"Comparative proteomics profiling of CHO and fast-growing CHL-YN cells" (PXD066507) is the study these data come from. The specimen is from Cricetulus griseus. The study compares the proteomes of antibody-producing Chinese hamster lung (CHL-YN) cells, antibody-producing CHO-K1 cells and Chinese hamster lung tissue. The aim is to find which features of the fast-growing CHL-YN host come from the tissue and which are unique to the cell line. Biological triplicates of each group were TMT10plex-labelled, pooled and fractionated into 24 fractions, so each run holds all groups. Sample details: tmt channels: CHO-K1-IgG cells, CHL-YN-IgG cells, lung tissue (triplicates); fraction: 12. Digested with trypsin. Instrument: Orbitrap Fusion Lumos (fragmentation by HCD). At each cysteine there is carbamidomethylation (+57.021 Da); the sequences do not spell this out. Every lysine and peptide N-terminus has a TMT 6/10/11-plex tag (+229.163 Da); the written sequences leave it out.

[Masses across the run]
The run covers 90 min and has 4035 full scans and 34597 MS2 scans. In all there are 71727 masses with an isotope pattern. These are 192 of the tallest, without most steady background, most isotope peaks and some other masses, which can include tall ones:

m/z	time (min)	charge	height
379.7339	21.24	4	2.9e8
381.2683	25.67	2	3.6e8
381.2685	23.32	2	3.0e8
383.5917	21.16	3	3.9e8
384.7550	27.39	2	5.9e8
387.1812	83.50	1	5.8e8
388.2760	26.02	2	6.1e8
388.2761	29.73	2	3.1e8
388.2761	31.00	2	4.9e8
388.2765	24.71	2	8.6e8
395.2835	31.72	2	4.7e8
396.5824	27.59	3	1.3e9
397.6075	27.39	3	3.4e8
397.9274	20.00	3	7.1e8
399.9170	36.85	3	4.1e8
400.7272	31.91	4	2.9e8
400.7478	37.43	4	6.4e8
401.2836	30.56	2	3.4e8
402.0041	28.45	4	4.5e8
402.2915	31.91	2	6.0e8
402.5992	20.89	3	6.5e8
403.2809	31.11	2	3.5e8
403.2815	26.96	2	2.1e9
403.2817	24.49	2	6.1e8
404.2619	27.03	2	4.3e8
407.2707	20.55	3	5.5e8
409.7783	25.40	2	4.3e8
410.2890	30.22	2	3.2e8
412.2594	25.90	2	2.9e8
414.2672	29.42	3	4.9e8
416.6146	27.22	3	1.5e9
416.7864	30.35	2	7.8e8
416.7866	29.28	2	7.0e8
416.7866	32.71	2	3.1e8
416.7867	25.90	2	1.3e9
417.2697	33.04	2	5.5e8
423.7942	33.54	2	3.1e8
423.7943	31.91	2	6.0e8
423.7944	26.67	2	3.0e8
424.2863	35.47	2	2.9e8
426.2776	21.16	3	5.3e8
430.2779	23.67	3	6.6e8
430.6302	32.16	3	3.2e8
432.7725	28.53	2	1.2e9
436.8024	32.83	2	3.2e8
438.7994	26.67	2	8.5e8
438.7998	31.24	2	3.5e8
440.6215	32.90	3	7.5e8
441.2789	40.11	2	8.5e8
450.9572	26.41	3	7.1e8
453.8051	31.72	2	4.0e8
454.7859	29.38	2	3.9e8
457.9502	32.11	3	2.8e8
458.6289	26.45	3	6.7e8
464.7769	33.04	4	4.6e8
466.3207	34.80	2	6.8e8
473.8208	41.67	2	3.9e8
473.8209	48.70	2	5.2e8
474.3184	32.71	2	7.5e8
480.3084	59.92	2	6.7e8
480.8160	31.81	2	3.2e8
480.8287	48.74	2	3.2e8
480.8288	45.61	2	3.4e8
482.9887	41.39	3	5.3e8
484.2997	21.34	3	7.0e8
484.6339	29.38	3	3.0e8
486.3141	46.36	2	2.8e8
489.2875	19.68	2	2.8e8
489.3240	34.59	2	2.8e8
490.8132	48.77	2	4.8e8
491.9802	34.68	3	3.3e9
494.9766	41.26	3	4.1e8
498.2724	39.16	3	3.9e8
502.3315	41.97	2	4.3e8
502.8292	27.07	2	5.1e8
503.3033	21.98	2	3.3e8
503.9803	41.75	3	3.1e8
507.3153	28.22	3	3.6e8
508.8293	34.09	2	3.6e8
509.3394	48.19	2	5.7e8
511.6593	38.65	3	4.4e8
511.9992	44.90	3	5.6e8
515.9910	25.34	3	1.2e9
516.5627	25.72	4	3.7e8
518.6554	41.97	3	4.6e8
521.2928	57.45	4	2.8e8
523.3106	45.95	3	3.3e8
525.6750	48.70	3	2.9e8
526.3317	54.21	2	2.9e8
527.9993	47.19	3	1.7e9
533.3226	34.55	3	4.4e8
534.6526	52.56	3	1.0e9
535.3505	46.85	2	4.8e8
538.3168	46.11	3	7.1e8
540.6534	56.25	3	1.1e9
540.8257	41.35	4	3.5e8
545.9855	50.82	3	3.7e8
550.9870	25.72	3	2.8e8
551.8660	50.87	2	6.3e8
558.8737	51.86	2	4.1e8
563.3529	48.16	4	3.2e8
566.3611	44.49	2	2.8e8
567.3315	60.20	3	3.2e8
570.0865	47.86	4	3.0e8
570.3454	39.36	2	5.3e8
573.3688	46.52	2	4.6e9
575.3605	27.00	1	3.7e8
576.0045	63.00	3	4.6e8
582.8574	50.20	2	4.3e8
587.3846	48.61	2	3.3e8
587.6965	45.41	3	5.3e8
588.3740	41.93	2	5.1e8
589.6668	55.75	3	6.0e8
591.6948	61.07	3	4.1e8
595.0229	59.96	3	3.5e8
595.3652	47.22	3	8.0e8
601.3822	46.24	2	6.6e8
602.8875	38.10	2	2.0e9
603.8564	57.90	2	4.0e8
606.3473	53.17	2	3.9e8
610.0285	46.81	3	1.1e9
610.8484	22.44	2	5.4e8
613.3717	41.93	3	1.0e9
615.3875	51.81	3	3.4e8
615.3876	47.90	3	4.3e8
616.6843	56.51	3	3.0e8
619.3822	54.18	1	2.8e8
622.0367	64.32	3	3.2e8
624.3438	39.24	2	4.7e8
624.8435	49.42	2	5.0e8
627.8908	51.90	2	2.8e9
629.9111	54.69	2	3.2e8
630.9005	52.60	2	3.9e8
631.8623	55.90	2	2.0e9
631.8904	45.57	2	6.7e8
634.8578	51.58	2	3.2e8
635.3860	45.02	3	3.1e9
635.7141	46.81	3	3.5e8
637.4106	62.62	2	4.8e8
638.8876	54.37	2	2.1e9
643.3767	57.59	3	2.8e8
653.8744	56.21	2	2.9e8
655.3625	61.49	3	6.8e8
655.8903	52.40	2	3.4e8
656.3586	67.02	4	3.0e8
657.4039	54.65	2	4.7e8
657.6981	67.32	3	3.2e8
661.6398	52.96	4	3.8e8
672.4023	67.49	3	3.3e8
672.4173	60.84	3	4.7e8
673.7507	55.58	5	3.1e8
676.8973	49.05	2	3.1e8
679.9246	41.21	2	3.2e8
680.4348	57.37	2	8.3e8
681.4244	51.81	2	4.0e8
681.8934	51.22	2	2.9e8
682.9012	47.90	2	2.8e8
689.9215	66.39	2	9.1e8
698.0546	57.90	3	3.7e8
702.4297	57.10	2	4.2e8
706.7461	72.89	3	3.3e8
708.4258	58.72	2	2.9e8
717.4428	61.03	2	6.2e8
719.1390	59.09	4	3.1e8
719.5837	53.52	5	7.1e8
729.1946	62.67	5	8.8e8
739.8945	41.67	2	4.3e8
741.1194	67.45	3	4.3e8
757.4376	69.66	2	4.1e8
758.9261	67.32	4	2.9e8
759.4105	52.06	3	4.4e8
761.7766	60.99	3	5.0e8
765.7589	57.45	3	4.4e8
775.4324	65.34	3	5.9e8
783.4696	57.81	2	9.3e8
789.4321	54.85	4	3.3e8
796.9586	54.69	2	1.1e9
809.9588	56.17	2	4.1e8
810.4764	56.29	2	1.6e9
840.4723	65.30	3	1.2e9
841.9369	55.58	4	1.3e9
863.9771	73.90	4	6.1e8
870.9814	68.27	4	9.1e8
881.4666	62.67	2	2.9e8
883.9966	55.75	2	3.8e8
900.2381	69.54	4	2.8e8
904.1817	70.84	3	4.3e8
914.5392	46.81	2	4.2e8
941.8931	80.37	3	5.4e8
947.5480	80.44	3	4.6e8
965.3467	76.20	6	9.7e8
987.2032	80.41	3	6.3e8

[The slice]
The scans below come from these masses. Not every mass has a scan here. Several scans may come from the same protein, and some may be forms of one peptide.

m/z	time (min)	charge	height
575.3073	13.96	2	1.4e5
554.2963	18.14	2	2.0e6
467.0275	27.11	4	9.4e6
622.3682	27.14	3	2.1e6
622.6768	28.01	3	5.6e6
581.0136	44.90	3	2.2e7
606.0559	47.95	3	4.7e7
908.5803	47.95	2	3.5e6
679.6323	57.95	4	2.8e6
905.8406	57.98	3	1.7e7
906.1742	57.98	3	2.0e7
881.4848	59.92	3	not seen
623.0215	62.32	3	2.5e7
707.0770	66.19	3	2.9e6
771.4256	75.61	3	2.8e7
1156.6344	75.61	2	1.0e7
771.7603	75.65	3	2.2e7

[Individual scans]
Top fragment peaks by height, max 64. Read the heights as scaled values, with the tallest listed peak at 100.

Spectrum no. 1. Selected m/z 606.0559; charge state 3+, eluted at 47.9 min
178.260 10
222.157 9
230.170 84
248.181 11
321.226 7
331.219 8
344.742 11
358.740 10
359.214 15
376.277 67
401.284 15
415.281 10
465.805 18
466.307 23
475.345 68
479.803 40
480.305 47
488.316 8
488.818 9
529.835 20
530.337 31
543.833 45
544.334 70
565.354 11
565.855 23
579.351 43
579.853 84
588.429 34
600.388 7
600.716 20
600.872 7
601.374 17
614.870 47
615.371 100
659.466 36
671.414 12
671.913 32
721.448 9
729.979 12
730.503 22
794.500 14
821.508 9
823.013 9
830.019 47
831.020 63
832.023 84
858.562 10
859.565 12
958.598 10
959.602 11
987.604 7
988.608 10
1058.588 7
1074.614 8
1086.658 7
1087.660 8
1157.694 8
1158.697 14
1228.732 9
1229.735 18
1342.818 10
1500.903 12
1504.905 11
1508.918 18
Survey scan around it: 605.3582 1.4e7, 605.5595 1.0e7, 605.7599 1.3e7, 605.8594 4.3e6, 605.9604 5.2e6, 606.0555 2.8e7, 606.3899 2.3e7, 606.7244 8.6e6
Match: EKLEQAAIVK
Posterior probability: 99%
From: peptidylprolyl isomerase (H671_1g3255, A0A061II56)
Peak assignments:
178.260 10 unknown
222.157 9 unknown
230.170 84 intact tag
248.181 11 unknown
321.226 7 unknown
331.219 8 a1
344.742 11 unknown
358.740 10 b2++
359.214 15 b1
376.277 67 y1
401.284 15 unknown
415.281 10 b3++
465.805 18 unknown
466.307 23 unknown
475.345 68 y2
479.803 40 b4++
480.305 47 b4++ 13C
488.316 8 unknown
488.818 9 unknown
529.835 20 unknown
530.337 31 unknown
543.833 45 b5++
544.334 70 unknown
565.354 11 unknown
565.855 23 unknown
579.351 43 b6++
579.853 84 unknown
588.429 34 y3
600.388 7 internal KLE
600.716 20 unknown
600.872 7 unknown
601.374 17 unknown
614.870 47 b7++
615.371 100 unknown
659.466 36 y4
671.414 12 b8++
671.913 32 unknown
721.448 9 unknown
729.979 12 unknown
730.503 22 y5
794.500 14 unknown
821.508 9 unknown
823.013 9 unknown
830.019 47 unknown
831.020 63 unknown
832.023 84 unknown
858.562 10 y6
859.565 12 unknown
958.598 10 b4
959.602 11 b4 13C
987.604 7 y7
988.608 10 unknown
1058.588 7 unknown
1074.614 8 unknown
1086.658 7 b5
1087.660 8 b5 13C
1157.694 8 b6
1158.697 14 unknown
1228.732 9 b7
1229.735 18 unknown
1342.818 10 unknown
1500.903 12 unknown
1504.905 11 unknown
1508.918 18 unknown

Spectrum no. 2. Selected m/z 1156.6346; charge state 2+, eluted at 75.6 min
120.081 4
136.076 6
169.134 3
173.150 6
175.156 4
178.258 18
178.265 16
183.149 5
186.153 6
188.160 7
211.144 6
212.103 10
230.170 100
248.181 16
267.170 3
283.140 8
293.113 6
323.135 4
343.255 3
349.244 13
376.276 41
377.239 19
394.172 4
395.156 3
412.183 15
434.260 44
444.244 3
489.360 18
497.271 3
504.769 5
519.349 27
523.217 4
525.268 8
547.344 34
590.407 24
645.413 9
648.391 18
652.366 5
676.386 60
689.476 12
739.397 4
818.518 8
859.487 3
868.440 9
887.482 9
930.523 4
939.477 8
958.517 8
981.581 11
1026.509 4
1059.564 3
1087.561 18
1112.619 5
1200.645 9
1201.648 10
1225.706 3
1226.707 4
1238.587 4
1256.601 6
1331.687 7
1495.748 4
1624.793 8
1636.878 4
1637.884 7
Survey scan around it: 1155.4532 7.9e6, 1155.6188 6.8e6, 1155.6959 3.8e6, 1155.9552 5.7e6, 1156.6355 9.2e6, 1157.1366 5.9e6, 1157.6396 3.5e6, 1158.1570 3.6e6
Match: FGIEPNAELMYEVTLK
Posterior probability: 99%
From: peptidylprolyl isomerase (H671_1g3255, A0A061II56)
Peak assignments:
120.081 4 immonium F
136.076 6 immonium Y
169.134 3 unknown
173.150 6 unknown
175.156 4 unknown
178.258 18 unknown
178.265 16 unknown
183.149 5 unknown
186.153 6 unknown
188.160 7 unknown
211.144 6 unknown
212.103 10 internal PN
230.170 100 intact tag
248.181 16 unknown
267.170 3 unknown
283.140 8 internal PNA
293.113 6 internal YE
323.135 4 unknown
343.255 3 unknown
349.244 13 a1
376.276 41 y1
377.239 19 b1
394.172 4 unknown
395.156 3 unknown
412.183 15 internal EPNA
434.260 44 b2
444.244 3 unknown
489.360 18 y2
497.271 3 unknown
504.769 5 unknown
519.349 27 a3
523.217 4 unknown
525.268 8 internal PNAEL
547.344 34 b3
590.407 24 y3
645.413 9 unknown
648.391 18 a4
652.366 5 unknown
676.386 60 b4
689.476 12 y4
739.397 4 unknown
818.518 8 y5
859.487 3 a6
868.440 9 unknown
887.482 9 b6
930.523 4 a7
939.477 8 unknown
958.517 8 b7
981.581 11 y6
1026.509 4 unknown
1059.564 3 a8
1087.561 18 b8
1112.619 5 y7
1200.645 9 b9
1201.648 10 b9 13C
1225.706 3 y8
1226.707 4 y8 13C
1238.587 4 unknown
1256.601 6 unknown
1331.687 7 b10
1495.748 4 unknown
1624.793 8 unknown
1636.878 4 y12
1637.884 7 y12 13C

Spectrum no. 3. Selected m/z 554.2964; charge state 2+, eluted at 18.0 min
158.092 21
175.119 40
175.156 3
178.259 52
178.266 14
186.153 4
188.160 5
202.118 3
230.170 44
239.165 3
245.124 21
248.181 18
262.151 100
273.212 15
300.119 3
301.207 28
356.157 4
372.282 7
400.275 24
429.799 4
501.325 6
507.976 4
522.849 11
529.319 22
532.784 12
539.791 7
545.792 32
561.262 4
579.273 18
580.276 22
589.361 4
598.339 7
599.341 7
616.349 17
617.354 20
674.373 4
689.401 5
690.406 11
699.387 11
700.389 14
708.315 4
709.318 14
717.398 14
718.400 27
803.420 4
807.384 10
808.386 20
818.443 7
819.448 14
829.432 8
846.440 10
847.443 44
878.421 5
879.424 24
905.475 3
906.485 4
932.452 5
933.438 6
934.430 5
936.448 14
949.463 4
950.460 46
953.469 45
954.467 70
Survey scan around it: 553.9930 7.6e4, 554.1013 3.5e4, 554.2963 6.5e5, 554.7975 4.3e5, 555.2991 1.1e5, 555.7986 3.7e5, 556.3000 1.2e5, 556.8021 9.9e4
Match: AVESTESR
Posterior probability: 99%
From: Double-stranded RNA-specific adenosine deaminase (Adar, G3HBY8)
Peak assignments:
158.092 21 y1-NH3
175.119 40 y1
175.156 3 unknown
178.259 52 unknown
178.266 14 unknown
186.153 4 unknown
188.160 5 unknown
202.118 3 unknown
230.170 44 intact tag
239.165 3 unknown
245.124 21 y2-NH3
248.181 18 unknown
262.151 100 y2
273.212 15 a1
300.119 3 unknown
301.207 28 b1
356.157 4 unknown
372.282 7 a2
400.275 24 b2
429.799 4 unknown
501.325 6 a3
507.976 4 unknown
522.849 11 unknown
529.319 22 b3
532.784 12 unknown
539.791 7 unknown
545.792 32 unknown
561.262 4 y5-H2O
579.273 18 y5
580.276 22 unknown
589.361 4 unknown
598.339 7 b4-H2O
599.341 7 unknown
616.349 17 b4
617.354 20 unknown
674.373 4 unknown
689.401 5 a5
690.406 11 unknown
699.387 11 b5-H2O
700.389 14 unknown
708.315 4 y6
709.318 14 unknown
717.398 14 b5
718.400 27 unknown
803.420 4 unknown
807.384 10 y7
808.386 20 unknown
818.443 7 a6
819.448 14 unknown
829.432 8 unknown
846.440 10 b6
847.443 44 unknown
878.421 5 unknown
879.424 24 unknown
905.475 3 unknown
906.485 4 unknown
932.452 5 unknown
933.438 6 unknown
934.430 5 unknown
936.448 14 unknown
949.463 4 unknown
950.460 46 unknown
953.469 45 unknown
954.467 70 unknown

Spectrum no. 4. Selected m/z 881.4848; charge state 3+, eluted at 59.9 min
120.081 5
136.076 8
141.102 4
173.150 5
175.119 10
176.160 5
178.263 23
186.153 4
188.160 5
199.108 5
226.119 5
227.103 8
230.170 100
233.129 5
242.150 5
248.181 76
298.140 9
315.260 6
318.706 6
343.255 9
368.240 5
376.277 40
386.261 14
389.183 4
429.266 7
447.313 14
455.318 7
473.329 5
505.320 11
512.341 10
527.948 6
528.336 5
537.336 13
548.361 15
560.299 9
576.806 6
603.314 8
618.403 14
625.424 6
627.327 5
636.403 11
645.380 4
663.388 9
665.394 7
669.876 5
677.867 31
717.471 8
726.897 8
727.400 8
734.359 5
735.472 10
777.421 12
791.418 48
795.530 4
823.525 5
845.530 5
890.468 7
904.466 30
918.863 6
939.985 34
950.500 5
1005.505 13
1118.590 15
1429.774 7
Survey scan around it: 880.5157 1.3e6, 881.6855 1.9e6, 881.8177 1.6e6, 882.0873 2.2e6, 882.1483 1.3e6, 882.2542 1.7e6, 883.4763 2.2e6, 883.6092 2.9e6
Match: LGHVVMGNN[Deamidated]AVSPYQQVIEK
Posterior probability: 55%
Other candidates: LGHVVMGN[Deamidated]NAVSPYQQVIEK (confidence 40%)
Too few site-determining ions to place the modification firmly.
From: Eukaryotic translation initiation factor 3 subunit E (Eif3e, A0A8C2LQW5)
Peak assignments, taking the likeliest candidate:
120.081 5 unknown
136.076 8 immonium Y
141.102 4 unknown
173.150 5 unknown
175.119 10 unknown
176.160 5 unknown
178.263 23 unknown
186.153 4 unknown
188.160 5 unknown
199.108 5 unknown
226.119 5 unknown
227.103 8 unknown
230.170 100 intact tag
233.129 5 unknown
242.150 5 unknown
248.181 76 unknown
298.140 9 unknown
315.260 6 a1
318.706 6 b4++
343.255 9 b1
368.240 5 b5++
376.277 40 y1
386.261 14 unknown
389.183 4 internal PYQ
429.266 7 unknown
447.313 14 unknown
455.318 7 unknown
473.329 5 unknown
505.320 11 y2
512.341 10 unknown
527.948 6 unknown
528.336 5 unknown
537.336 13 b3
548.361 15 unknown
560.299 9 unknown
576.806 6 b9++
603.314 8 b10-H2O++
618.403 14 y3
625.424 6 unknown
627.327 5 unknown
636.403 11 b4
645.380 4 unknown
663.388 9 unknown
665.394 7 unknown
669.876 5 unknown
677.867 31 unknown
717.471 8 y4
726.897 8 unknown
727.400 8 unknown
734.359 5 unknown
735.472 10 b5
777.421 12 unknown
791.418 48 unknown
795.530 4 unknown
823.525 5 unknown
845.530 5 y5
890.468 7 unknown
904.466 30 unknown
918.863 6 unknown
939.985 34 unknown
950.500 5 unknown
1005.505 13 unknown
1118.590 15 unknown
1429.774 7 unknown

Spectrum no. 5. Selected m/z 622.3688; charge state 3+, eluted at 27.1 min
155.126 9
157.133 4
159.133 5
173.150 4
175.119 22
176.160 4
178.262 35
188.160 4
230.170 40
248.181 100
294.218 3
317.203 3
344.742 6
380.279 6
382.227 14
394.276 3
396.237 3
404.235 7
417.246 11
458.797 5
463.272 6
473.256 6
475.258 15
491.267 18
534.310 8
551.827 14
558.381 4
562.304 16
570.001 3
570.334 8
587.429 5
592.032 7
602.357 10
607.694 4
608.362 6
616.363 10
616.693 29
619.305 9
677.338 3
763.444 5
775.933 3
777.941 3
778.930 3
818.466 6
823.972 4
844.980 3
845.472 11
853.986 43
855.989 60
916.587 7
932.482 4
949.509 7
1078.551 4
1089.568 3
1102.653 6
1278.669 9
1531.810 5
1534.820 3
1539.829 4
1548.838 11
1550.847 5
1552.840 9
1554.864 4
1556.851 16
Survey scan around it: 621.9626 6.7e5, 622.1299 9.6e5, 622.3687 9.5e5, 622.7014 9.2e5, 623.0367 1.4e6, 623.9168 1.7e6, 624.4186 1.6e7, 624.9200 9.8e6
Match: KTVEGEACKR
Posterior probability: 99%
From: peptidylprolyl isomerase (H671_1g3255, A0A061II56)
Peak assignments:
155.126 9 unknown
157.133 4 unknown
159.133 5 unknown
173.150 4 unknown
175.119 22 y1
176.160 4 unknown
178.262 35 unknown
188.160 4 unknown
230.170 40 intact tag
248.181 100 unknown
294.218 3 b1++
317.203 3 unknown
344.742 6 b2++
380.279 6 unknown
382.227 14 y4++
394.276 3 b3++
396.237 3 unknown
404.235 7 unknown
417.246 11 unknown
458.797 5 b4++
463.272 6 unknown
473.256 6 unknown
475.258 15 y6++
491.267 18 unknown
534.310 8 unknown
551.827 14 b6++
558.381 4 unknown
562.304 16 unknown
570.001 3 unknown
570.334 8 unknown
587.429 5 b1
592.032 7 unknown
602.357 10 unknown
607.694 4 unknown
608.362 6 unknown
616.363 10 precursor-H2O+++
616.693 29 precursor-NH3+++
619.305 9 unknown
677.338 3 unknown
763.444 5 y4
775.933 3 unknown
777.941 3 unknown
778.930 3 unknown
818.466 6 unknown
823.972 4 unknown
844.980 3 unknown
845.472 11 unknown
853.986 43 unknown
855.989 60 unknown
916.587 7 b4
932.482 4 y6-NH3
949.509 7 y6
1078.551 4 y7
1089.568 3 unknown
1102.653 6 b6
1278.669 9 y9
1531.810 5 unknown
1534.820 3 unknown
1539.829 4 unknown
1548.838 11 unknown
1550.847 5 unknown
1552.840 9 unknown
1554.864 4 unknown
1556.851 16 unknown

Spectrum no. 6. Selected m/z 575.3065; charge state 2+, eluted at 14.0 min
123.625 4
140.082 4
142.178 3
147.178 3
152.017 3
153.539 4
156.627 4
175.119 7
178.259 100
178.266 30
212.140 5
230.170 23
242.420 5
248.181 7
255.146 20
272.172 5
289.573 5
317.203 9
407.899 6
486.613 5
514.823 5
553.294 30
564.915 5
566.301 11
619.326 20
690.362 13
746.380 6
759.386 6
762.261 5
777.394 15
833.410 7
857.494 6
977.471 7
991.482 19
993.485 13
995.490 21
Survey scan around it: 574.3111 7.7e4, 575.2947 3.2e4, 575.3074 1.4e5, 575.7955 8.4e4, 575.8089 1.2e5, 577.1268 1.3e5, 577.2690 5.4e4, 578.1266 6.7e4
Match: SSSGAASTPR
Posterior probability: 95%
From: RNA-binding protein MEX3D isoform X2 (Mex3d, A0A9J7G5D0)
Peak assignments:
123.625 4 unknown
140.082 4 unknown
142.178 3 unknown
147.178 3 unknown
152.017 3 unknown
153.539 4 unknown
156.627 4 unknown
175.119 7 y1
178.259 100 unknown
178.266 30 unknown
212.140 5 unknown
230.170 23 intact tag
242.420 5 unknown
248.181 7 unknown
255.146 20 y2-NH3
272.172 5 y2
289.573 5 unknown
317.203 9 b1
407.899 6 unknown
486.613 5 unknown
514.823 5 unknown
553.294 30 unknown
564.915 5 unknown
566.301 11 precursor-H2O++
619.326 20 b5
690.362 13 b6
746.380 6 y8
759.386 6 b7-H2O
762.261 5 unknown
777.394 15 b7
833.410 7 y9
857.494 6 unknown
977.471 7 unknown
991.482 19 unknown
993.485 13 unknown
995.490 21 unknown

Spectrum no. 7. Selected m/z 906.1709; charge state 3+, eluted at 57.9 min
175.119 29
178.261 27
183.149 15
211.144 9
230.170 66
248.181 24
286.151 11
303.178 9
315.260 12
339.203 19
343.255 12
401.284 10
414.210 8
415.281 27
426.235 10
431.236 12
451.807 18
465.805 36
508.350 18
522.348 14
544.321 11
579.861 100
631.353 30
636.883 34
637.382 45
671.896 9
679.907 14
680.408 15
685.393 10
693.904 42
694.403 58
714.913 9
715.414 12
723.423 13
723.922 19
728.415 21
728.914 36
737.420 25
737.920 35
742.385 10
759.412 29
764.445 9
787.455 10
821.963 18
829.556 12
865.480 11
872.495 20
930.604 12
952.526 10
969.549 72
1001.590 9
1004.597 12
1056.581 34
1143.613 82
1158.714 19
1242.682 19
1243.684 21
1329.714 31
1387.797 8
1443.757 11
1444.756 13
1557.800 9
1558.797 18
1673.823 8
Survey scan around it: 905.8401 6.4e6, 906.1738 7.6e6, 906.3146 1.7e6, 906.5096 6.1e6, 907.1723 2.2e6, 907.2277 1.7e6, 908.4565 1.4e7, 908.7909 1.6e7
Match: LKETIDNNSVSSPLQSLQQR isolated at M+1
Posterior probability: 35%
Other candidates: LKETIDNN[Deamidated]SVSSPLQSLQQR (confidence 30%); LKETIDN[Deamidated]NSVSSPLQSLQQR (confidence 25%)
From: Eukaryotic translation initiation factor 3 subunit E (Eif3e, A0A8C2LQW5)
Peak assignments, taking the likeliest candidate:
175.119 29 y1
178.261 27 unknown
183.149 15 internal PL-CO
211.144 9 internal PL
230.170 66 intact tag
248.181 24 unknown
286.151 11 y2-NH3
303.178 9 y2
315.260 12 a1
339.203 19 internal PLQ
343.255 12 b1
401.284 10 unknown
414.210 8 y3-NH3
415.281 27 b3++
426.235 10 internal SPLQ
431.236 12 y3
451.807 18 unknown
465.805 36 b4++
508.350 18 unknown
522.348 14 b5++
544.321 11 y4
579.861 100 b6++
631.353 30 y5
636.883 34 b7++
637.382 45 b7++ 13C
671.896 9 unknown
679.907 14 unknown
680.408 15 unknown
685.393 10 b8-NH3++
693.904 42 b8++
694.403 58 b8++ 13C
714.913 9 unknown
715.414 12 unknown
723.423 13 unknown
723.922 19 unknown
728.415 21 b9-H2O++
728.914 36 b9-NH3++
737.420 25 b9++
737.920 35 b9++ 13C
742.385 10 y6-NH3
759.412 29 y6
764.445 9 unknown
787.455 10 unknown
821.963 18 b11-NH3++
829.556 12 b3
865.480 11 b12-NH3++
872.495 20 y7
930.604 12 b4
952.526 10 y8-NH3
969.549 72 y8
1001.590 9 unknown
1004.597 12 unknown
1056.581 34 y9
1143.613 82 y10
1158.714 19 b6
1242.682 19 y11
1243.684 21 y11 13C
1329.714 31 y12
1387.797 8 unknown
1443.757 11 y13
1444.756 13 y13 13C
1557.800 9 y14
1558.797 18 y14 13C
1673.823 8 unknown

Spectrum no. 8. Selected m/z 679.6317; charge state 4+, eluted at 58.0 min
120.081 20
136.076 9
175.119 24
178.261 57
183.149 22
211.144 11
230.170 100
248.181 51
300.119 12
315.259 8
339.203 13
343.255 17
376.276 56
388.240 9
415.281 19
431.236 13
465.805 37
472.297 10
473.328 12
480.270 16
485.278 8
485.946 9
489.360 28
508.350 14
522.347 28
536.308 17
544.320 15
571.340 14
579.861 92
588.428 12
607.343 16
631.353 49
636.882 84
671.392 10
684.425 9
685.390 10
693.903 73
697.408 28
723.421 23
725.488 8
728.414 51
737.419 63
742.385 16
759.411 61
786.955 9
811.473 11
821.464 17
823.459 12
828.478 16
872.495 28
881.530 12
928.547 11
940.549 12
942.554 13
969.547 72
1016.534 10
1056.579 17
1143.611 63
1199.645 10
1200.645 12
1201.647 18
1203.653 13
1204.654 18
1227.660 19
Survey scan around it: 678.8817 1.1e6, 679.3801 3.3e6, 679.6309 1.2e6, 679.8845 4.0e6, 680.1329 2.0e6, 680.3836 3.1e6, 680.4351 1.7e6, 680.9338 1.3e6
Match: LKETIDNNSVSSPLQSLQQR
Posterior probability: 99%
From: Eukaryotic translation initiation factor 3 subunit E (Eif3e, A0A8C2LQW5)
Peak assignments:
120.081 20 unknown
136.076 9 unknown
175.119 24 y1
178.261 57 unknown
183.149 22 internal PL-CO
211.144 11 internal PL
230.170 100 intact tag
248.181 51 unknown
300.119 12 unknown
315.259 8 a1
339.203 13 internal PLQ
343.255 17 b1
376.276 56 unknown
388.240 9 unknown
415.281 19 b3++
431.236 13 y3
465.805 37 b4++
472.297 10 unknown
473.328 12 unknown
480.270 16 unknown
485.278 8 y8++
485.946 9 unknown
489.360 28 unknown
508.350 14 unknown
522.347 28 b5++
536.308 17 unknown
544.320 15 y4
571.340 14 unknown
579.861 92 b6++
588.428 12 unknown
607.343 16 unknown
631.353 49 y5
636.882 84 b7++
671.392 10 unknown
684.425 9 unknown
685.390 10 b8-NH3++
693.903 73 b8++
697.408 28 unknown
723.421 23 unknown
725.488 8 unknown
728.414 51 b9-H2O++
737.419 63 b9++
742.385 16 y6-NH3
759.411 61 y6
786.955 9 b10++
811.473 11 unknown
821.464 17 b11-H2O++
823.459 12 unknown
828.478 16 unknown
872.495 28 y7
881.530 12 unknown
928.547 11 unknown
940.549 12 unknown
942.554 13 unknown
969.547 72 y8
1016.534 10 unknown
1056.579 17 y9
1143.611 63 y10
1199.645 10 unknown
1200.645 12 unknown
1201.647 18 unknown
1203.653 13 unknown
1204.654 18 unknown
1227.660 19 unknown

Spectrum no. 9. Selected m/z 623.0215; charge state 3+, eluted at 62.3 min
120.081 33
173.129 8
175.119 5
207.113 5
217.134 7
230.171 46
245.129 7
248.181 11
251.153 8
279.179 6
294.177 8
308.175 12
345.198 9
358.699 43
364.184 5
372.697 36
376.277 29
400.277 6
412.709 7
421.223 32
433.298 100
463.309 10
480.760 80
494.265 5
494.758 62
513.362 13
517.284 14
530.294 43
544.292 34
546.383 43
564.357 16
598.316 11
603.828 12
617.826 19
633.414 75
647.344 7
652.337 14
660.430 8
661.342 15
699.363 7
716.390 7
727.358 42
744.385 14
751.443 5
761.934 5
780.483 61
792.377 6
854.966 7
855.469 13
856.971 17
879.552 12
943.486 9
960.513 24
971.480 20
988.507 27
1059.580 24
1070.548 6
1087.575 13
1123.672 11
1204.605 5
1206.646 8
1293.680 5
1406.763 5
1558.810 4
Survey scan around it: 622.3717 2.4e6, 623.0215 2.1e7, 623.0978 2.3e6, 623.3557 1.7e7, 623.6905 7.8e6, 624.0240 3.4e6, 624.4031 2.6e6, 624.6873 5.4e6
Match: DRNEPFVFSLGK
Posterior probability: 99%
From: peptidylprolyl isomerase (H671_1g3255, A0A061II56)
Peak assignments:
120.081 33 immonium F
173.129 8 unknown
175.119 5 unknown
207.113 5 unknown
217.134 7 internal PF-CO
230.171 46 intact tag
245.129 7 internal PF
248.181 11 unknown
251.153 8 b2++
279.179 6 unknown
294.177 8 unknown
308.175 12 b3++
345.198 9 b1
358.699 43 unknown
364.184 5 b4-NH3++
372.697 36 b4++
376.277 29 y1
400.277 6 unknown
412.709 7 b5-NH3++
421.223 32 b5++
433.298 100 y2
463.309 10 unknown
480.760 80 unknown
494.265 5 unknown
494.758 62 b6++
513.362 13 unknown
517.284 14 unknown
530.294 43 unknown
544.292 34 b7++
546.383 43 y3
564.357 16 unknown
598.316 11 b3-NH3
603.828 12 unknown
617.826 19 b8++
633.414 75 y4
647.344 7 unknown
652.337 14 b9-H2O++
660.430 8 unknown
661.342 15 b9++
699.363 7 unknown
716.390 7 a4
727.358 42 b4-NH3
744.385 14 b4
751.443 5 unknown
761.934 5 y11++
780.483 61 y5
792.377 6 unknown
854.966 7 unknown
855.469 13 unknown
856.971 17 unknown
879.552 12 y6
943.486 9 unknown
960.513 24 a6
971.480 20 b6-NH3
988.507 27 b6
1059.580 24 a7
1070.548 6 b7-NH3
1087.575 13 b7
1123.672 11 y8
1204.605 5 unknown
1206.646 8 unknown
1293.680 5 unknown
1406.763 5 unknown
1558.810 4 unknown

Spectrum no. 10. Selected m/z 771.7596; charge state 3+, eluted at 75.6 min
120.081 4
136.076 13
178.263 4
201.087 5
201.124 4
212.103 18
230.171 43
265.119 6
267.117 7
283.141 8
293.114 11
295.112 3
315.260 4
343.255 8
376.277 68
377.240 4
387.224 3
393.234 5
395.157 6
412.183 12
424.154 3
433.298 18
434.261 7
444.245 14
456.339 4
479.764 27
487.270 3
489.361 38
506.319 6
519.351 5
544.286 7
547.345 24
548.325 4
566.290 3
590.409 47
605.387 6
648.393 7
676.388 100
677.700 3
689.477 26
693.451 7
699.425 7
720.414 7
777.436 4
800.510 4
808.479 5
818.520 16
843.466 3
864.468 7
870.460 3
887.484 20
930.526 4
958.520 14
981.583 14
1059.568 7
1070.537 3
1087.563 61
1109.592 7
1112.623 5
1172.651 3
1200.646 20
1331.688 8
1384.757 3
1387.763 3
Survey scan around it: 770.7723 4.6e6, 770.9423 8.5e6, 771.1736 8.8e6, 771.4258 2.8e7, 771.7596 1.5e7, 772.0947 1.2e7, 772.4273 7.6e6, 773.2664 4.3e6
Match: FGIEPNAELMYEVTLK isolated at M+1
Posterior probability: 99%
From: peptidylprolyl isomerase (H671_1g3255, A0A061II56)
Peak assignments:
120.081 4 immonium F
136.076 13 immonium Y
178.263 4 unknown
201.087 5 internal AE
201.124 4 internal VT
212.103 18 internal PN
230.171 43 intact tag
265.119 6 internal YE-CO
267.117 7 internal MY-CO
283.141 8 internal PNA
293.114 11 internal YE
295.112 3 internal MY
315.260 4 unknown
343.255 8 unknown
376.277 68 y1
377.240 4 b1
387.224 3 unknown
393.234 5 unknown
395.157 6 unknown
412.183 12 internal EPNA
424.154 3 internal MYE
433.298 18 unknown
434.261 7 b2
444.245 14 unknown
456.339 4 unknown
479.764 27 unknown
487.270 3 unknown
489.361 38 y2
506.319 6 unknown
519.351 5 a3
544.286 7 unknown
547.345 24 b3
548.325 4 unknown
566.290 3 unknown
590.409 47 y3
605.387 6 unknown
648.393 7 a4
676.388 100 b4
677.700 3 unknown
689.477 26 y4
693.451 7 unknown
699.425 7 unknown
720.414 7 unknown
777.436 4 unknown
800.510 4 y5-H2O
808.479 5 unknown
818.520 16 y5
843.466 3 unknown
864.468 7 unknown
870.460 3 b6-NH3
887.484 20 b6
930.526 4 a7
958.520 14 b7
981.583 14 y6
1059.568 7 a8
1070.537 3 b8-NH3
1087.563 61 b8
1109.592 7 unknown
1112.623 5 y7
1172.651 3 a9
1200.646 20 b9
1331.688 8 b10
1384.757 3 unknown
1387.763 3 unknown

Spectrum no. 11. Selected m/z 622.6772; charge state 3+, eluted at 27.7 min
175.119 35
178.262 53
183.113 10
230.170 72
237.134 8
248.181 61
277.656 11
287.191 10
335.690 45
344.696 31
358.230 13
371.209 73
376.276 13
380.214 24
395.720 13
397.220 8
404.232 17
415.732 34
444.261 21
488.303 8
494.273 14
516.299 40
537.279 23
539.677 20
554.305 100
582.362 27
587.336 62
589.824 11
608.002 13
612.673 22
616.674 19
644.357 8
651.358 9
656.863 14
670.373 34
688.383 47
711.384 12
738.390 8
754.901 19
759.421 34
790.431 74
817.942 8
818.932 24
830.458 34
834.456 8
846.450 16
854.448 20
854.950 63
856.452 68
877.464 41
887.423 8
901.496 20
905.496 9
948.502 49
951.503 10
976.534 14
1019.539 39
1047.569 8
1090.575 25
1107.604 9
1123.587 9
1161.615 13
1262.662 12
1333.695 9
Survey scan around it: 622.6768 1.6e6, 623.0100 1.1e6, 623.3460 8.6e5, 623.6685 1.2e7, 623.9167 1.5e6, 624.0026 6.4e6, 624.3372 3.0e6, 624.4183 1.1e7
Match: GASAATAAAASPRPPQGR
Posterior probability: 99%
From: Dolichol-phosphate mannosyltransferase subunit 1 (DPM1, Q9WU83)
Peak assignments:
175.119 35 y1
178.262 53 unknown
183.113 10 unknown
230.170 72 intact tag
237.134 8 unknown
248.181 61 unknown
277.656 11 y5++
287.191 10 b1
335.690 45 unknown
344.696 31 unknown
358.230 13 b2
371.209 73 unknown
376.276 13 unknown
380.214 24 unknown
395.720 13 y7-NH3++
397.220 8 unknown
404.232 17 y7++
415.732 34 unknown
444.261 21 unknown
488.303 8 a4
494.273 14 unknown
516.299 40 b4
537.279 23 y5-NH3
539.677 20 unknown
554.305 100 y5
582.362 27 unknown
587.336 62 b5
589.824 11 y12++
608.002 13 unknown
612.673 22 unknown
616.674 19 precursor-H2O+++
644.357 8 unknown
651.358 9 unknown
656.863 14 b13++
670.373 34 b6-H2O
688.383 47 b6
711.384 12 y15++
738.390 8 unknown
754.901 19 y16++
759.421 34 b7
790.431 74 unknown
817.942 8 b16++
818.932 24 unknown
830.458 34 b8
834.456 8 unknown
846.450 16 b17++
854.448 20 unknown
854.950 63 unknown
856.452 68 unknown
877.464 41 y8-NH3
887.423 8 unknown
901.496 20 b9
905.496 9 unknown
948.502 49 y9-NH3
951.503 10 unknown
976.534 14 unknown
1019.539 39 y10-NH3
1047.569 8 unknown
1090.575 25 y11-NH3
1107.604 9 y11
1123.587 9 unknown
1161.615 13 y12-NH3
1262.662 12 y13-NH3
1333.695 9 y14-NH3

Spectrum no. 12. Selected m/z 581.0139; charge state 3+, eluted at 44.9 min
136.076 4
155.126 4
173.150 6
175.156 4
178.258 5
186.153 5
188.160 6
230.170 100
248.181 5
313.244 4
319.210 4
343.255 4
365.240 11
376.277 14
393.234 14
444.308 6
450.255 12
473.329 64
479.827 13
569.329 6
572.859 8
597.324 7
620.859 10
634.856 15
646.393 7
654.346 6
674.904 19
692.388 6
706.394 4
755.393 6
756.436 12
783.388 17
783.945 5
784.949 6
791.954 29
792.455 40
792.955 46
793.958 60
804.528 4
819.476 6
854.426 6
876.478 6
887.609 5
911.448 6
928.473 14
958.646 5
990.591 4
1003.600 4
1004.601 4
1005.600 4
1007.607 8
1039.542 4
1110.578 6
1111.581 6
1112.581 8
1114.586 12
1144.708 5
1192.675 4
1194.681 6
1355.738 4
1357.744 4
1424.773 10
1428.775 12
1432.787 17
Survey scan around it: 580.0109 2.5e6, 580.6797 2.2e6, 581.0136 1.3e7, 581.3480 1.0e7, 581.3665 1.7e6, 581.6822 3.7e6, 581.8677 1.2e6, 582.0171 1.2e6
Match: YGFGEAGKPK
Posterior probability: 99%
From: peptidylprolyl isomerase (H671_1g3255, A0A061II56)
Peak assignments:
136.076 4 immonium Y
155.126 4 unknown
173.150 6 unknown
175.156 4 unknown
178.258 5 unknown
186.153 5 unknown
188.160 6 unknown
230.170 100 intact tag
248.181 5 unknown
313.244 4 unknown
319.210 4 unknown
343.255 4 unknown
365.240 11 a1
376.277 14 y1
393.234 14 b1
444.308 6 y4++
450.255 12 b2
473.329 64 y2
479.827 13 y5++
569.329 6 a3
572.859 8 y7++
597.324 7 b3
620.859 10 unknown
634.856 15 b8++
646.393 7 y8++
654.346 6 b4
674.904 19 y9++
692.388 6 unknown
706.394 4 unknown
755.393 6 a5
756.436 12 unknown
783.388 17 b5
783.945 5 unknown
784.949 6 unknown
791.954 29 unknown
792.455 40 unknown
792.955 46 unknown
793.958 60 unknown
804.528 4 unknown
819.476 6 unknown
854.426 6 b6
876.478 6 unknown
887.609 5 y4
911.448 6 b7
928.473 14 unknown
958.646 5 y5
990.591 4 unknown
1003.600 4 unknown
1004.601 4 unknown
1005.600 4 unknown
1007.607 8 unknown
1039.542 4 unknown
1110.578 6 unknown
1111.581 6 unknown
1112.581 8 unknown
1114.586 12 unknown
1144.708 5 y7
1192.675 4 unknown
1194.681 6 unknown
1355.738 4 unknown
1357.744 4 unknown
1424.773 10 unknown
1428.775 12 unknown
1432.787 17 unknown

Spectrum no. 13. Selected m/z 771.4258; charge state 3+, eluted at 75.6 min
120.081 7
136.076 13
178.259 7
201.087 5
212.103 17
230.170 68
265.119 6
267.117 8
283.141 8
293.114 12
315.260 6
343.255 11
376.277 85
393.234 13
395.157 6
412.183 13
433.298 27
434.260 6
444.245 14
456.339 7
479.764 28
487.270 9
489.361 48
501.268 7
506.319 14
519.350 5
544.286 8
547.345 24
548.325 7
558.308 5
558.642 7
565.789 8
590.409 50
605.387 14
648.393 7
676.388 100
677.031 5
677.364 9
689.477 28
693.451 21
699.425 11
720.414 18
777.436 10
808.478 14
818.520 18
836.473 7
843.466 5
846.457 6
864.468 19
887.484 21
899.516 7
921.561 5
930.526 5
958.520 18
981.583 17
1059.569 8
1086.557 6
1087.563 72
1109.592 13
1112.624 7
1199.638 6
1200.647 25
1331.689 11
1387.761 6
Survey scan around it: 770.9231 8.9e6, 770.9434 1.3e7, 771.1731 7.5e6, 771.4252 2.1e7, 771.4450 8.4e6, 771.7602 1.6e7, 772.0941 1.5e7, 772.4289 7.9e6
The same neutral mass as scan 2, at another charge and at about the same time. The peaks in common include scan 2's b10, y1, y2, y3, y4, y5, y6 and y7.
Match: FGIEPNAELMYEVTLK
Posterior probability: 99%
From: peptidylprolyl isomerase (H671_1g3255, A0A061II56)
Peak assignments:
120.081 7 immonium F
136.076 13 immonium Y
178.259 7 unknown
201.087 5 internal AE
212.103 17 internal PN
230.170 68 intact tag
265.119 6 internal YE-CO
267.117 8 unknown
283.141 8 internal PNA
293.114 12 internal YE
315.260 6 unknown
343.255 11 unknown
376.277 85 y1
393.234 13 unknown
395.157 6 unknown
412.183 13 internal EPNA
433.298 27 unknown
434.260 6 b2
444.245 14 unknown
456.339 7 unknown
479.764 28 unknown
487.270 9 unknown
489.361 48 y2
501.268 7 unknown
506.319 14 unknown
519.350 5 a3
544.286 8 unknown
547.345 24 b3
548.325 7 unknown
558.308 5 unknown
558.642 7 unknown
565.789 8 unknown
590.409 50 y3
605.387 14 unknown
648.393 7 a4
676.388 100 b4
677.031 5 unknown
677.364 9 unknown
689.477 28 y4
693.451 21 unknown
699.425 11 unknown
720.414 18 unknown
777.436 10 unknown
808.478 14 unknown
818.520 18 y5
836.473 7 unknown
843.466 5 unknown
846.457 6 unknown
864.468 19 unknown
887.484 21 b6
899.516 7 unknown
921.561 5 unknown
930.526 5 a7
958.520 18 b7
981.583 17 y6
1059.569 8 a8
1086.557 6 unknown
1087.563 72 b8
1109.592 13 unknown
1112.624 7 y7
1199.638 6 unknown
1200.647 25 b9
1331.689 11 b10
1387.761 6 unknown

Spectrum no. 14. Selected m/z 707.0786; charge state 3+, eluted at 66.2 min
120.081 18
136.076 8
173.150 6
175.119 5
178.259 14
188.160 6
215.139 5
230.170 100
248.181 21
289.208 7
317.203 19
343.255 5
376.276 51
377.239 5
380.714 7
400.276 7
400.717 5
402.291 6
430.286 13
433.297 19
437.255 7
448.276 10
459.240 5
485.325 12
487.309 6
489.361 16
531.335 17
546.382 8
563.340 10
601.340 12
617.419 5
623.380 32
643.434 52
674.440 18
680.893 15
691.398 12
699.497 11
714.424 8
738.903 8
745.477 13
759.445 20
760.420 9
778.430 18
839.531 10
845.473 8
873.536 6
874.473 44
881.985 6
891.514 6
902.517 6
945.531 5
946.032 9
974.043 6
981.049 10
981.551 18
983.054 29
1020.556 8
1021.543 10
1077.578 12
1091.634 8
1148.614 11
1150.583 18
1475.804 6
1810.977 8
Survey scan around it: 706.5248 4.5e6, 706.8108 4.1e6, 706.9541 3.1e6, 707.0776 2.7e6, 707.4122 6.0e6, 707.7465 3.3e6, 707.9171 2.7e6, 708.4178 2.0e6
Match: SLTIDDFEIGRPLGK
Posterior probability: 99%
From: non-specific serine/threonine protein kinase (Aurkb, A0A3L7GPC7)
Peak assignments:
120.081 18 immonium F
136.076 8 unknown
173.150 6 unknown
175.119 5 unknown
178.259 14 unknown
188.160 6 unknown
215.139 5 internal LT
230.170 100 intact tag
248.181 21 unknown
289.208 7 a1
317.203 19 b1
343.255 5 unknown
376.276 51 y1
377.239 5 unknown
380.714 7 unknown
400.276 7 y5++
400.717 5 unknown
402.291 6 a2
430.286 13 b2
433.297 19 y2
437.255 7 unknown
448.276 10 unknown
459.240 5 unknown
485.325 12 y7++
487.309 6 unknown
489.361 16 unknown
531.335 17 b3
546.382 8 y3
563.340 10 unknown
601.340 12 unknown
617.419 5 unknown
623.380 32 y9++
643.434 52 y4
674.440 18 unknown
680.893 15 y10++
691.398 12 unknown
699.497 11 unknown
714.424 8 unknown
738.903 8 b11++
745.477 13 unknown
759.445 20 b5
760.420 9 unknown
778.430 18 unknown
839.531 10 y6-NH3
845.473 8 y13++
873.536 6 unknown
874.473 44 b6
881.985 6 unknown
891.514 6 unknown
902.517 6 unknown
945.531 5 unknown
946.032 9 unknown
974.043 6 unknown
981.049 10 unknown
981.551 18 unknown
983.054 29 unknown
1020.556 8 unknown
1021.543 10 b7
1077.578 12 unknown
1091.634 8 unknown
1148.614 11 unknown
1150.583 18 b8
1475.804 6 y11
1810.977 8 unknown

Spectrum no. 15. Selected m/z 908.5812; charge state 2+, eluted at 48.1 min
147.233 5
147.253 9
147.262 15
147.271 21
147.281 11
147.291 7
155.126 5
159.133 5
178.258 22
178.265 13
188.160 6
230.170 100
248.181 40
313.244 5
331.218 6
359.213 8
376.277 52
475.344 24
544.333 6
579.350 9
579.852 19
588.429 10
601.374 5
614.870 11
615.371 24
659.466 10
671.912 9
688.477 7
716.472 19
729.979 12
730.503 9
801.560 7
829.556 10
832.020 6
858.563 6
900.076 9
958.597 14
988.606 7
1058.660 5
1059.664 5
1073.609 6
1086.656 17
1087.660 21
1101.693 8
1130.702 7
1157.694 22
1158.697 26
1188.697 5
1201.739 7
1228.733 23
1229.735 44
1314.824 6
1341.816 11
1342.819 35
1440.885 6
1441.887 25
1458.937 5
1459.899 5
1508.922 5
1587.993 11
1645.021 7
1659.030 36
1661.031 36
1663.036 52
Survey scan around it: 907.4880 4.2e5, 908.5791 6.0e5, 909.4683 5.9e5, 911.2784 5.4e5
Same neutral mass as scan 1, at another charge and at about the same time. Recurring here: that scan's b7, b7++, y1, y2, y3, y4, y5 and y6.
Match: EKLEQAAIVK
Posterior probability: 99%
From: peptidylprolyl isomerase (H671_1g3255, A0A061II56)
Peak assignments:
147.233 5 unknown
147.253 9 unknown
147.262 15 unknown
147.271 21 unknown
147.281 11 unknown
147.291 7 unknown
155.126 5 unknown
159.133 5 unknown
178.258 22 unknown
178.265 13 unknown
188.160 6 unknown
230.170 100 intact tag
248.181 40 unknown
313.244 5 unknown
331.218 6 a1
359.213 8 b1
376.277 52 y1
475.344 24 y2
544.333 6 unknown
579.350 9 b6++
579.852 19 unknown
588.429 10 y3
601.374 5 unknown
614.870 11 b7++
615.371 24 unknown
659.466 10 y4
671.912 9 unknown
688.477 7 a2
716.472 19 b2
729.979 12 unknown
730.503 9 y5
801.560 7 a3
829.556 10 b3
832.020 6 unknown
858.563 6 y6
900.076 9 unknown
958.597 14 b4
988.606 7 unknown
1058.660 5 a5
1059.664 5 a5 13C
1073.609 6 unknown
1086.656 17 b5
1087.660 21 b5 13C
1101.693 8 unknown
1130.702 7 unknown
1157.694 22 b6
1158.697 26 b6 13C
1188.697 5 unknown
1201.739 7 unknown
1228.733 23 b7
1229.735 44 unknown
1314.824 6 unknown
1341.816 11 b8
1342.819 35 unknown
1440.885 6 b9
1441.887 25 unknown
1458.937 5 unknown
1459.899 5 unknown
1508.922 5 unknown
1587.993 11 unknown
1645.021 7 unknown
1659.030 36 unknown
1661.031 36 unknown
1663.036 52 unknown

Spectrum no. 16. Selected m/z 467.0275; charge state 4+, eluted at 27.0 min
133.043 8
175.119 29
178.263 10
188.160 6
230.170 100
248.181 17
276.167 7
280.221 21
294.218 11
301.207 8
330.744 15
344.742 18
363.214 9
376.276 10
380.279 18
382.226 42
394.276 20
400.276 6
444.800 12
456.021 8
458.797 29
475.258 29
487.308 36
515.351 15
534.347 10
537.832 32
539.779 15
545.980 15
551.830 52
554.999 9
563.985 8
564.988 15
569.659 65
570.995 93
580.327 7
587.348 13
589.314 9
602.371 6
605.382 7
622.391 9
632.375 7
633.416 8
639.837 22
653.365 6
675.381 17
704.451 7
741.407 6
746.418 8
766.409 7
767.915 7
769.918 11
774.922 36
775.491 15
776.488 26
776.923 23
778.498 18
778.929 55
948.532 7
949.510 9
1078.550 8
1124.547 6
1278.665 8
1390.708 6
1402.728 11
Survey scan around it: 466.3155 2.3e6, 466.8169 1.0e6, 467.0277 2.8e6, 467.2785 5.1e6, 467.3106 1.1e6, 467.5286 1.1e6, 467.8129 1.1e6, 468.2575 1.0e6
The same neutral mass as scan 5, at another charge and at about the same time. The peaks in common include scan 5's b4++, b6++, y1, y4++, y6, y6++, y7 and y9.
Match: KTVEGEACKR
Posterior probability: 99%
From: peptidylprolyl isomerase (H671_1g3255, A0A061II56)
Peak assignments:
133.043 8 immonium C(cam)
175.119 29 y1
178.263 10 unknown
188.160 6 unknown
230.170 100 intact tag
248.181 17 unknown
276.167 7 unknown
280.221 21 unknown
294.218 11 b1++
301.207 8 unknown
330.744 15 unknown
344.742 18 b2++
363.214 9 unknown
376.276 10 unknown
380.279 18 unknown
382.226 42 y4++
394.276 20 b3++
400.276 6 unknown
444.800 12 unknown
456.021 8 unknown
458.797 29 b4++
475.258 29 y6++
487.308 36 b5++
515.351 15 y2-NH3
534.347 10 unknown
537.832 32 unknown
539.779 15 y7++
545.980 15 unknown
551.830 52 b6++
554.999 9 unknown
563.985 8 unknown
564.988 15 unknown
569.659 65 unknown
570.995 93 unknown
580.327 7 unknown
587.348 13 b7++
589.314 9 y8++
602.371 6 unknown
605.382 7 unknown
622.391 9 unknown
632.375 7 unknown
633.416 8 unknown
639.837 22 y9++
653.365 6 unknown
675.381 17 y3-NH3
704.451 7 unknown
741.407 6 unknown
746.418 8 y4-NH3
766.409 7 unknown
767.915 7 unknown
769.918 11 unknown
774.922 36 unknown
775.491 15 unknown
776.488 26 unknown
776.923 23 unknown
778.498 18 unknown
778.929 55 unknown
948.532 7 unknown
949.510 9 y6
1078.550 8 y7
1124.547 6 unknown
1278.665 8 y9
1390.708 6 unknown
1402.728 11 unknown

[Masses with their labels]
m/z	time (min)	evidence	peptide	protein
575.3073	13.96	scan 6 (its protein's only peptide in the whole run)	SSSGAASTPR	Mex3d (rests on one peptide)
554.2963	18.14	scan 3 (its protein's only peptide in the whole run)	AVESTESR	Adar (rests on one peptide)
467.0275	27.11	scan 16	KTVEGEACKR	peptidylprolyl isomerase (A0A061II56)
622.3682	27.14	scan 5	KTVEGEACKR	peptidylprolyl isomerase (A0A061II56)
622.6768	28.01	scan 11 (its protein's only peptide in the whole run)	GASAATAAAASPRPPQGR	DPM1 (rests on one peptide)
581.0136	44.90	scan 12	YGFGEAGKPK	peptidylprolyl isomerase (A0A061II56)
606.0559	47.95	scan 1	EKLEQAAIVK	peptidylprolyl isomerase (A0A061II56)
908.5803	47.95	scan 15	EKLEQAAIVK	peptidylprolyl isomerase (A0A061II56)
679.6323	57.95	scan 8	LKETIDNNSVSSPLQSLQQR	Eif3e
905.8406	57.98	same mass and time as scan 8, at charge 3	LKETIDNNSVSSPLQSLQQR	Eif3e
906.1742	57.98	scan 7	LKETIDNNSVSSPLQSLQQR isolated at M+1 (modification uncertain)	Eif3e
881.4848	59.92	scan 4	LGHVVMGNN[Deamidated]AVSPYQQVIEK (site uncertain)	Eif3e
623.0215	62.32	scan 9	DRNEPFVFSLGK	peptidylprolyl isomerase (A0A061II56)
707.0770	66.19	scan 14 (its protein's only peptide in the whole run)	SLTIDDFEIGRPLGK	Aurkb (rests on one peptide)
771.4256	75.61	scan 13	FGIEPNAELMYEVTLK	peptidylprolyl isomerase (A0A061II56)
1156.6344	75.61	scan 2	FGIEPNAELMYEVTLK	peptidylprolyl isomerase (A0A061II56)
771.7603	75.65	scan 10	FGIEPNAELMYEVTLK isolated at M+1	peptidylprolyl isomerase (A0A061II56)

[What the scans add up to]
- Scans 1, 2, 5, 9, 10, 12, 13, 15 and 16: 5 peptides of peptidylprolyl isomerase (H671_1g3255, A0A061II56). These scans cover residues 72-83, 248-273, 288-297 and 457-466 of its 1017 residues.
- Scans 4, 7 and 8: 2 peptides of Eukaryotic translation initiation factor 3 subunit E (Eif3e, A0A8C2LQW5). These scans cover residues 192-211 and 388-407 of its 445 residues.